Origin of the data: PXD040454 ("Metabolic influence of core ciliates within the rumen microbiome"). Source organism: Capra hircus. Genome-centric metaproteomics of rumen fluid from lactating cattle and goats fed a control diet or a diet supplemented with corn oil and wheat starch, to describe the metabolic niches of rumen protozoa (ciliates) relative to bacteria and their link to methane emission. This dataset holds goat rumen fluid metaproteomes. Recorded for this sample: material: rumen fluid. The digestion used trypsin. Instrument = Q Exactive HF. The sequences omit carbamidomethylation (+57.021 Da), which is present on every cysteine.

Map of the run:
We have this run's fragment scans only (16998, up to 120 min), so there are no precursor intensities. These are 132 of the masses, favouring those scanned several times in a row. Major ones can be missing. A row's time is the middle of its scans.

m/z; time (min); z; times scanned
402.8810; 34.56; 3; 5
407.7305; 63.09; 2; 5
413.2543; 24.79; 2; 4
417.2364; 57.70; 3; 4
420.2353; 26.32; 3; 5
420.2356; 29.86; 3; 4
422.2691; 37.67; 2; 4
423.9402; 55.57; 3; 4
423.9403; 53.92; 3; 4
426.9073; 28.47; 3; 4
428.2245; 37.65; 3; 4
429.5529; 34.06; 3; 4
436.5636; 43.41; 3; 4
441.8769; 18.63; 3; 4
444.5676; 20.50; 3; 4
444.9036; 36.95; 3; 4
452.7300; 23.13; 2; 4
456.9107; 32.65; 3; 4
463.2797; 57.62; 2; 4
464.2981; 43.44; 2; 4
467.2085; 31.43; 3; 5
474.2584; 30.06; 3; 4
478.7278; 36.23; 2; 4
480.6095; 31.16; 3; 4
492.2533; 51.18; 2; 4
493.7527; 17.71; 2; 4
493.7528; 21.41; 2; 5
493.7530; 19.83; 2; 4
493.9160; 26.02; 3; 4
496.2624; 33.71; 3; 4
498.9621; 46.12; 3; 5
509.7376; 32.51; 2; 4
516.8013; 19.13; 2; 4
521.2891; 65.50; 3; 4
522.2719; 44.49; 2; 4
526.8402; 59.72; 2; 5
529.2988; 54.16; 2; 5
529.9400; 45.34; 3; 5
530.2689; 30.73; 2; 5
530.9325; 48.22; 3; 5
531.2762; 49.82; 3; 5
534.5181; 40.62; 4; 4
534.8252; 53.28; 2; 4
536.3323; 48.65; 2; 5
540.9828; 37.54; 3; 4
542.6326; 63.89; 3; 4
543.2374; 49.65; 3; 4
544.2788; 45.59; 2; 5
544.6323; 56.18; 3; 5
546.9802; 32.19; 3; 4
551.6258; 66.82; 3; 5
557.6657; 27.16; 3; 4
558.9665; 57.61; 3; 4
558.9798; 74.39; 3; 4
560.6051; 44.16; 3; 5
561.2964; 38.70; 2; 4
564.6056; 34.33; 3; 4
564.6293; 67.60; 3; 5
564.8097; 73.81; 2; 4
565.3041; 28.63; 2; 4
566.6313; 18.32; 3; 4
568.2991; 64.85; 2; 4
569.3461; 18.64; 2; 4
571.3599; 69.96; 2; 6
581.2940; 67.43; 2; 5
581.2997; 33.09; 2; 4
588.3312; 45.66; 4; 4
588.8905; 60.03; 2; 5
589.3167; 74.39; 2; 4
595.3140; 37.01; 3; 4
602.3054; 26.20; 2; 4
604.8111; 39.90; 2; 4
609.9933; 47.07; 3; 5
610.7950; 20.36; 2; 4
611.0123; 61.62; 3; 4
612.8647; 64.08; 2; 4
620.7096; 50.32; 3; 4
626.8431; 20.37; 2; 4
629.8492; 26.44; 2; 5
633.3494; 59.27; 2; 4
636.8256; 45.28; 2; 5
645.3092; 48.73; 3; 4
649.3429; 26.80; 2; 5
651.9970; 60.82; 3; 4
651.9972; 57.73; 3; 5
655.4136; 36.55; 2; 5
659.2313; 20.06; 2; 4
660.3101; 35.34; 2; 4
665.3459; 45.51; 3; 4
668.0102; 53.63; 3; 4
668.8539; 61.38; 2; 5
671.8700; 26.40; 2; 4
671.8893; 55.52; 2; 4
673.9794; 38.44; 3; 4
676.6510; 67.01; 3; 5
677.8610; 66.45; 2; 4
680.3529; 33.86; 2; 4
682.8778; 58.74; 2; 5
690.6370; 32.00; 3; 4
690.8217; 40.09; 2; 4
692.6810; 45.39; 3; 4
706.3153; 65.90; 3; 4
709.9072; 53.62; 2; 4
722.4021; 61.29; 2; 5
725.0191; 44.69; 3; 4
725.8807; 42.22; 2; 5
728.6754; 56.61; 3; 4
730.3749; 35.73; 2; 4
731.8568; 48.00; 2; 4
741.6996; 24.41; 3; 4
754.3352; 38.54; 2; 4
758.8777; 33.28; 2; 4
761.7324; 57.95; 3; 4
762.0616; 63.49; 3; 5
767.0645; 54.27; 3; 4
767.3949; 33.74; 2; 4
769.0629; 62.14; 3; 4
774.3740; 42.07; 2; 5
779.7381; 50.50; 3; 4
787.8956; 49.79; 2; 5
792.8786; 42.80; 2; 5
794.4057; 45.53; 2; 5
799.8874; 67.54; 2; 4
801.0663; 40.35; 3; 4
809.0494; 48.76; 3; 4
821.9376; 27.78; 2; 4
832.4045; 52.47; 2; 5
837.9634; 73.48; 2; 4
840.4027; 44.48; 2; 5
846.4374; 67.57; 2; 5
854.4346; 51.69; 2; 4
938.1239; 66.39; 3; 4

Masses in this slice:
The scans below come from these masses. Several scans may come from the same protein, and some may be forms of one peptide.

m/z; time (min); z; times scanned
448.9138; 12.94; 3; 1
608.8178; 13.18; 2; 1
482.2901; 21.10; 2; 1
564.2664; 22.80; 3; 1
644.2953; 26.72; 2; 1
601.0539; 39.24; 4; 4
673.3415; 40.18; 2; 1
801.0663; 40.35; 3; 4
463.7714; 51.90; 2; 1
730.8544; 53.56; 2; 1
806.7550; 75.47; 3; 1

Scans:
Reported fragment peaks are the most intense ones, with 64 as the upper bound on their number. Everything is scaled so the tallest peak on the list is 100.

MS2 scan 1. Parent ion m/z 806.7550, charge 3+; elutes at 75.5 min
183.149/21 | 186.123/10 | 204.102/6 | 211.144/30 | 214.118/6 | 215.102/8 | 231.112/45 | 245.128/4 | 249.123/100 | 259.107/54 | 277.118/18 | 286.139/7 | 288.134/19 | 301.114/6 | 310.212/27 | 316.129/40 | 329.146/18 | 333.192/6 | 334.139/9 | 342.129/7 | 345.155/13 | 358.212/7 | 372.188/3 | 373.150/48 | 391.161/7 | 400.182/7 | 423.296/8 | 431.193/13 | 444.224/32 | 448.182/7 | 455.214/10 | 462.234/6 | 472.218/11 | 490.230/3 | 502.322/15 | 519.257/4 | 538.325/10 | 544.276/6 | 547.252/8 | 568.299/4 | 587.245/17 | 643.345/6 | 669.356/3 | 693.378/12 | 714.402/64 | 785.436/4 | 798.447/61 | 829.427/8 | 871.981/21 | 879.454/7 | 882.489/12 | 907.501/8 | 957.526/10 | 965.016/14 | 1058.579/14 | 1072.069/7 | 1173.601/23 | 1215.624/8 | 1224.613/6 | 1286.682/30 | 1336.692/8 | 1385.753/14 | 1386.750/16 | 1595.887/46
Assignments:
ion	m/z
y11	1215.624
y12	1286.682
y13	1385.753
y13++	693.378
y16++	829.427
b7++	444.224
y13 iso1	1386.750
Candidate: KQCQTLQGSVADAEQRGEVALK selected as M+2 (confidence 0.30)
Source protein: Keratin 4 (KRT4, A0A452G800) (or a close relative), if the peptide is right

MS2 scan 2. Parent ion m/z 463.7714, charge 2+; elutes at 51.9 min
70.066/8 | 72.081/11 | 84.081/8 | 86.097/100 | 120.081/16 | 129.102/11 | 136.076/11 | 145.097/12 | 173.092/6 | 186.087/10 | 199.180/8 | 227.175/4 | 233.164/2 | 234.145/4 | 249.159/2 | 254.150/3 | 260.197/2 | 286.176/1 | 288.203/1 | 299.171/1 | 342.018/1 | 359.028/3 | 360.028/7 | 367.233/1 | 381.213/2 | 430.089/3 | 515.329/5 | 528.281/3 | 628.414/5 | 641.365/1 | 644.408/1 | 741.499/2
Assignments: -
Candidate: not identified

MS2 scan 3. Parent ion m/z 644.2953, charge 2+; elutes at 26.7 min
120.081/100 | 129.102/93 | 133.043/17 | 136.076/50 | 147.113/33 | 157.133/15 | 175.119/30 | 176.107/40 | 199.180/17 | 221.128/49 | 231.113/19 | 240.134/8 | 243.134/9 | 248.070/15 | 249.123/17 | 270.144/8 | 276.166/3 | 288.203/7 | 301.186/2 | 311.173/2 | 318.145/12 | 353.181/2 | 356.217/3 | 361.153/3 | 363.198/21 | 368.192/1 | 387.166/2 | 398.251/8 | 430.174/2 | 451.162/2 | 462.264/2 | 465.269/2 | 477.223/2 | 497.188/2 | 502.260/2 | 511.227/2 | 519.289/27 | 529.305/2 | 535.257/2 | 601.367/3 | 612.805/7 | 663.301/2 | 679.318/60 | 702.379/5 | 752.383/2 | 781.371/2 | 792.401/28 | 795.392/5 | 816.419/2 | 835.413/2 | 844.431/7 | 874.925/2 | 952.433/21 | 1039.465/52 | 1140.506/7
Assignments:
ion	m/z
y1	175.119
y2	276.166
y3	363.198
y4	462.264
y5	519.289
y6	679.318
y7	792.401
y8	952.433
y9	1039.465
y10	1140.506
b2	249.123
y5-NH3	502.260
y9-H2O++	511.227
b2-H2O	231.113
b3-H2O	318.145
a2	221.128
internal SC	248.070
internal SCL	361.153
imm(F)	120.081
imm(C(cam))	133.043
Candidate: FTSCLCGVSTR (confidence 0.99)
Source protein: Prolactin-induced protein (A0A8C2NCQ1)

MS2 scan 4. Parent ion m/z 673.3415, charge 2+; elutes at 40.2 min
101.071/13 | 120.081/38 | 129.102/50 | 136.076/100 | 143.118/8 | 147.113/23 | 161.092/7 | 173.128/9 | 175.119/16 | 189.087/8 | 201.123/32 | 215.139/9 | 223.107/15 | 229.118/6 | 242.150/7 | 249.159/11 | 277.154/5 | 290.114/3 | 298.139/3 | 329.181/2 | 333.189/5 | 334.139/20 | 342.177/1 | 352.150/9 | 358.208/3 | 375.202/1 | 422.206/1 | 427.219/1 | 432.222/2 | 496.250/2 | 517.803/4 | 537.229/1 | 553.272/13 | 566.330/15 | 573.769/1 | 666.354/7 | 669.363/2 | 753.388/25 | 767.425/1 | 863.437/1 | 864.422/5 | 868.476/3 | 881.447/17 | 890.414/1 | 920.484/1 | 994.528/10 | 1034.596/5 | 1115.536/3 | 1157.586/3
Assignments:
ion	m/z
y1	175.119
y3	333.189
y4	496.250
y5	553.272
y6	666.354
y7	753.388
y8	881.447
y9	994.528
y10	1157.586
b2	189.087
b3	352.150
y8-H2O	863.437
y8-NH3	864.422
y8-H2O++	432.222
b3-H2O	334.139
a2	161.092
internal SL-CO	173.128
internal SL	201.123
internal LQ	242.150
internal YL-CO	249.159
internal YL	277.154
internal LQS	329.181
imm(Q)	101.071
imm(Y)	136.076
Candidate: TSYLQSLGYSAR (confidence 0.99)
Source protein: Scavenger receptor cysteine-rich domain-containing protein DMBT1 (A0A452E6T8)

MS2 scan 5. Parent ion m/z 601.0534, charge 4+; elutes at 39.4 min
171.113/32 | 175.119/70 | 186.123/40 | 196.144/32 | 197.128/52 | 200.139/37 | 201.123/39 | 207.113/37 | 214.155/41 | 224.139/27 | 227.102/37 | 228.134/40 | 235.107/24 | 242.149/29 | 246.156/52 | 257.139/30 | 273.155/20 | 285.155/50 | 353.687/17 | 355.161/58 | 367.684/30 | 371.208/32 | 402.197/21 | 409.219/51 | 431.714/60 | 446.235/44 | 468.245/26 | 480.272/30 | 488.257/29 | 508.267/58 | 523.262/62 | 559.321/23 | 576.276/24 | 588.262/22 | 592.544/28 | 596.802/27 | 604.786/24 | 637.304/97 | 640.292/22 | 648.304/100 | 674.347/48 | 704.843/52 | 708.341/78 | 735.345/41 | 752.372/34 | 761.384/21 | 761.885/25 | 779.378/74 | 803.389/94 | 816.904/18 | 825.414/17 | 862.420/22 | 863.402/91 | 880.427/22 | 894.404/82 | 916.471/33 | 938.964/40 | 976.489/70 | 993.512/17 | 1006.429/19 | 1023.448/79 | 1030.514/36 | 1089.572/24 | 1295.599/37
Assignments:
ion	m/z
y1	175.119
y2	246.156
y3	409.219
y4	523.262
y5	637.304
y6	708.341
y7	779.378
y8	894.404
y9	1023.448
y10++	576.276
y11++	604.786
y12	1295.599
y12++	648.304
y13++	704.843
y14++	761.384
y15++	825.414
b2	242.149
b6	752.372
b7	880.427
b8	993.512
y9-NH3	1006.429
y15-NH3++	816.904
b2-H2O	224.139
b3-H2O	371.208
b4-H2O	508.267
b6-NH3	735.345
b6-H2O++	367.684
b7-H2O	862.420
b7-NH3	863.402
b7-H2O++	431.714
b8-NH3	976.489
b8-H2O++	488.257
b9-NH3	1089.572
a2	214.155
internal GK	186.123
internal IS	201.123
internal YA-CO	207.113
internal PE	227.102
internal YA	235.107
internal SGK	273.155
internal PEQ	355.161
internal SGKE	402.197
internal PEQL	468.245
y14++ iso1	761.885
Candidate: QLFHPEQLISGKEDAANNYAR (confidence 0.99)
Source protein: Tubulin alpha chain (TUBA1C, A0A452G119)

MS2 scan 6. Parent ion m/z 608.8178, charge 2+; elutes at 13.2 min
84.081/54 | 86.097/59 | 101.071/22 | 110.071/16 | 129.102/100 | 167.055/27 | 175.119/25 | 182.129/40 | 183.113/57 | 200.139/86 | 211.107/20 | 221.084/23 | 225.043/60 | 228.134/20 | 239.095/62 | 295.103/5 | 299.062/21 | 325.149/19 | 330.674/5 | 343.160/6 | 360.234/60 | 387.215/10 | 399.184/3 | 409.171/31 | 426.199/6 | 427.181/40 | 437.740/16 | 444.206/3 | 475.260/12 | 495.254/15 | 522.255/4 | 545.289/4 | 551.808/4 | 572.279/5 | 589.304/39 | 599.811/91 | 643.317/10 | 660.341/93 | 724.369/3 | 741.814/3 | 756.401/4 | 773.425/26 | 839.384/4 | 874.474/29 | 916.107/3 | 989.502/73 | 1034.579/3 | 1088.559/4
Assignments:
ion	m/z
y1	175.119
y3	360.234
y4	475.260
y5	589.304
y6	660.341
y6++	330.674
y7	773.425
y7++	387.215
y8	874.474
y8++	437.740
y9	989.502
y9++	495.254
y10	1088.559
b2	228.134
b3	343.160
b4	444.206
y5-NH3	572.279
y6-NH3	643.317
y7-NH3	756.401
b2-NH3	211.107
b3-H2O	325.149
b4-H2O	426.199
b4-NH3	427.181
b7-H2O	724.369
b8-H2O	839.384
a1	101.071
a2	200.139
prec-H2O++	599.811
imm(K-NH3)	84.081
imm(L/I)	86.097
Candidate: QVDTLANDKGR (confidence 0.99)
Source protein: Keratin 4 (KRT4, A0A452G800) (or a close relative)

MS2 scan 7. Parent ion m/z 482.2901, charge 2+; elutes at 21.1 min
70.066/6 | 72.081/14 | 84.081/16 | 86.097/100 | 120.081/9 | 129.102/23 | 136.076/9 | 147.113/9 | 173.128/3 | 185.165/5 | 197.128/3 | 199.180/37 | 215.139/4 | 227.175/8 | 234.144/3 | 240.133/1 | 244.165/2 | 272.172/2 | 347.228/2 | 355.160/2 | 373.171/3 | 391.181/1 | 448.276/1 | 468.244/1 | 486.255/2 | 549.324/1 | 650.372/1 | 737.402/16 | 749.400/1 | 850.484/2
Assignments:
ion	m/z
y1	147.113
y2	234.144
y3	347.228
y4	448.276
y5	549.324
y6	650.372
y7	737.402
y8	850.484
b2	227.175
y1-H2O	129.102
a2	199.180
internal TL-H2O	197.128
internal TL	215.139
internal STTT	391.181
imm(K-NH3)	84.081
imm(L/I)	86.097
Candidate: IISTTTLSK (confidence 0.99)
Source protein: Keratin 4 (KRT4, A0A452G800) (or a close relative)

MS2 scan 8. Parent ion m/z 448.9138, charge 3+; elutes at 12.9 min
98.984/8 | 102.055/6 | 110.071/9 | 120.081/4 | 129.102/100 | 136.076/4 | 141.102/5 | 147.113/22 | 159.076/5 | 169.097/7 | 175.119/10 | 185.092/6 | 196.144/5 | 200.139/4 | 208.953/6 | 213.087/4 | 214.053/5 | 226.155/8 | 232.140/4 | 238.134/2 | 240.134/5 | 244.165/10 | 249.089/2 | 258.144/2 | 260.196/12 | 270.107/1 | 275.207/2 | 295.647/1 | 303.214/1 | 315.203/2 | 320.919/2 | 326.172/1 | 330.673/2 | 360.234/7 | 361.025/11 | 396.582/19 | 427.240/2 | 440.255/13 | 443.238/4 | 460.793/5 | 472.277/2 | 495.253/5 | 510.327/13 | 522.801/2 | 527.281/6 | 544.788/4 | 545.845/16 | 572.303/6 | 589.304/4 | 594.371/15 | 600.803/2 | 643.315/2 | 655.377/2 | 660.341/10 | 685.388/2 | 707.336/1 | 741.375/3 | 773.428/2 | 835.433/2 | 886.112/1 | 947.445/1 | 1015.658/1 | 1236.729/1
Compared with scan 6, this peptide measures about 128.10 Da heavier. The peaks in common include that scan's y1, y3, y5, y6, y6++, y7 and y9++. Moved by the same mass: scan 6's b4 to 572.303 (b5 here).
Assignments:
ion	m/z
y1	175.119
y2	232.140
y3	360.234
y4++	238.134
y5	589.304
y6	660.341
y6++	330.673
y7	773.428
y9++	495.253
y10++	544.788
b5	572.303
b6	685.388
y6-NH3	643.315
b2-NH3	240.134
b2-H2O++	120.081
prec-NH3+++	443.238
Candidate: KQVDTLANDKGR (confidence 0.99)
Source protein: Keratin 4 (KRT4, A0A452G800) (or a close relative)

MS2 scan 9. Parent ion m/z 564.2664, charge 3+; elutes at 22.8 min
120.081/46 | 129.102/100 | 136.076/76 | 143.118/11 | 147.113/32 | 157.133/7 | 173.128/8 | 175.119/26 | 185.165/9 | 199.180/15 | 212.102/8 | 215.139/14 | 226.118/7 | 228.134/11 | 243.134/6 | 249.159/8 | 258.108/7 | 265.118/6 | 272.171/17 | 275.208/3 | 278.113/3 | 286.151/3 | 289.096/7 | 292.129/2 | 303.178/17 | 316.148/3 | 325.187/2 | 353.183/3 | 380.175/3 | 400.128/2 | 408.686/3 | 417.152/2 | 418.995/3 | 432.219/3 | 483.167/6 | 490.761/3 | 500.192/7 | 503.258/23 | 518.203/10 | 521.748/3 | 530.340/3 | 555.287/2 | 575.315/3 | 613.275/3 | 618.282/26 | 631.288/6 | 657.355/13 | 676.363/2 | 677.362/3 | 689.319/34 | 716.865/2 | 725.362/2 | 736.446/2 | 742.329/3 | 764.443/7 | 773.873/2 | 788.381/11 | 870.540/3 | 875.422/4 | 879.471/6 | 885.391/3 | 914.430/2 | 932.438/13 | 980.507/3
Assignments:
ion	m/z
y1	175.119
y2	303.178
y3	432.219
y4	503.258
y5	618.282
y6	689.319
y7	788.381
y8	875.422
y9	932.438
b2	289.096
b3	417.152
b4	518.203
b5	631.288
y2-NH3	286.151
y9-H2O	914.430
y10-H2O++	521.748
b3-NH3	400.128
b4-H2O	500.192
b5-H2O	613.275
b8-H2O	885.391
internal ADA	258.108
Candidate: QCQTLQGSVADAEQR (confidence 0.99)
Source protein: Keratin 4 (KRT4, A0A452G800) (or a close relative)

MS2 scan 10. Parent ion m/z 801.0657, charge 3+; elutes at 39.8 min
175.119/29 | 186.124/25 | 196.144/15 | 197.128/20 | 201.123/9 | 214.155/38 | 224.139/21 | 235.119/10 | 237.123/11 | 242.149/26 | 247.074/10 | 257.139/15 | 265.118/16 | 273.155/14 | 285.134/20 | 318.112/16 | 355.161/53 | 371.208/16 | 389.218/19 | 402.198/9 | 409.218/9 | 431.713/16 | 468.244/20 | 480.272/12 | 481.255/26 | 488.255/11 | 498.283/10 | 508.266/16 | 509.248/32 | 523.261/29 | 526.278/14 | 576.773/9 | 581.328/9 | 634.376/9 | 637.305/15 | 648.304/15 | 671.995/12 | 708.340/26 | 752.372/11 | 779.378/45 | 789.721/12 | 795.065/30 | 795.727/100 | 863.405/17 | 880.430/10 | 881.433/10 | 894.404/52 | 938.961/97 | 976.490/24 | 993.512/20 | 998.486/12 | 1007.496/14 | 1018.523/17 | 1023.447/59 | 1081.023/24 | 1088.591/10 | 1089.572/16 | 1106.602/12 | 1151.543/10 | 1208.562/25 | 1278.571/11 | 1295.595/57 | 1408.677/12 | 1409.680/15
The same neutral mass as scan 5, at another charge and at about the same time. Shared peaks include scan 5's y4, y5, y6, y7, y8, y9, y12 and y12++.
Assignments:
ion	m/z
y1	175.119
y3	409.218
y4	523.261
y5	637.305
y6	708.340
y7	779.378
y8	894.404
y9	1023.447
y10	1151.543
y11	1208.562
y12	1295.595
y12++	648.304
y13	1408.677
b2	242.149
b3	389.218
b4	526.278
b6	752.372
b7	880.430
b8	993.512
b9	1106.602
y12-NH3	1278.571
y18-NH3++	998.486
b2-H2O	224.139
b3-H2O	371.208
b4-H2O	508.266
b4-NH3	509.248
b7-NH3	863.405
b7-H2O++	431.713
b8-NH3	976.490
b8-H2O++	488.255
b9-H2O	1088.591
b9-NH3	1089.572
a2	214.155
a4	498.283
prec-H2O+++	795.065
internal GK	186.124
internal IS	201.123
internal HP	235.119
internal FH-CO	257.139
internal SGK	273.155
internal FH	285.134
internal PEQ	355.161
internal SGKE	402.198
internal PEQL	468.244
internal PEQLI	581.328
b7 iso1	881.433
y13 iso1	1409.680
Candidate: QLFHPEQLISGKEDAANNYAR (confidence 0.99)
Source protein: Tubulin alpha chain (TUBA1C, A0A452G119)

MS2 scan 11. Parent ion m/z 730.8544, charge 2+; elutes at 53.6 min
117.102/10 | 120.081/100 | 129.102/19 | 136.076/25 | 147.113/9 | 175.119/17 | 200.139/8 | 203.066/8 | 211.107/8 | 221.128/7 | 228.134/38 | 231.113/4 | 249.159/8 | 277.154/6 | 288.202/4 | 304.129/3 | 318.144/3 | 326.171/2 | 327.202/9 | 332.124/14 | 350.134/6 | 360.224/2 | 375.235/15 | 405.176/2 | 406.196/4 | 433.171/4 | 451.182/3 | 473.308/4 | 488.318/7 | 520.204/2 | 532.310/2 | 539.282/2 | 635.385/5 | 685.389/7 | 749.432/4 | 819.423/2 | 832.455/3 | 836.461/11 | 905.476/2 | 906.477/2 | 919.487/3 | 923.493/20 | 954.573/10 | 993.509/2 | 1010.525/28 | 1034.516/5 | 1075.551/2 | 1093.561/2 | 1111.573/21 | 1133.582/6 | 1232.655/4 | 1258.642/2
Assignments:
ion	m/z
y1	175.119
y2	288.202
y3	375.235
y4	488.318
y5	635.385
y6	749.432
y7	836.461
y8	923.493
y9	1010.525
y10	1111.573
y11	1258.642
b2	203.066
b3	350.134
b4	451.182
y8-H2O	905.476
y10-H2O	1093.561
b3-H2O	332.124
b4-H2O	433.171
b5-H2O	520.204
imm(F)	120.081
y8-H2O iso1	906.477
Candidate: DSFTSSSNFISIR (confidence 0.99)
Source protein: Scavenger receptor cysteine-rich domain-containing protein DMBT1 (A0A452E6T8)

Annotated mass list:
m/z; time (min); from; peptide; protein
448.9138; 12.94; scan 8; KQVDTLANDKGR; KRT4 (or a close relative)
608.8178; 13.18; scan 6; QVDTLANDKGR; KRT4 (or a close relative)
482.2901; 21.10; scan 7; IISTTTLSK; KRT4 (or a close relative)
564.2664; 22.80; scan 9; QCQTLQGSVADAEQR; KRT4 (or a close relative)
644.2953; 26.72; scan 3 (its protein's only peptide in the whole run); FTSCLCGVSTR; Prolactin-induced protein (A0A8C2NCQ1) (rests on one peptide)
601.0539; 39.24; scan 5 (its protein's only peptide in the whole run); QLFHPEQLISGKEDAANNYAR; TUBA1C (rests on one peptide)
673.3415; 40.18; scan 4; TSYLQSLGYSAR; Scavenger receptor cysteine-rich domain-containing protein DMBT1 (A0A452E6T8)
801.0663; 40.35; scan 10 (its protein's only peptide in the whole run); QLFHPEQLISGKEDAANNYAR; TUBA1C (rests on one peptide)
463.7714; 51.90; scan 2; unassigned; -
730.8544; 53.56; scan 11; DSFTSSSNFISIR; Scavenger receptor cysteine-rich domain-containing protein DMBT1 (A0A452E6T8)
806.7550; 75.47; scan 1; KQCQTLQGSVADAEQRGEVALK selected as M+2 (only a guess); KRT4 (or a close relative), if the peptide is right

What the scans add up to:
- Scans 4 and 11: 2 peptides of Scavenger receptor cysteine-rich domain-containing protein DMBT1 (A0A452E6T8). These scans cover residues 1019-1031 and 1071-1082 of its 1353 residues.
- Scans 6, 7, 8 and 9: 4 peptides of Keratin 4 (KRT4, A0A452G800). These scans cover residues 213-224, 391-405 and 543-551 of its 555 residues. Scan 1 may belong here too.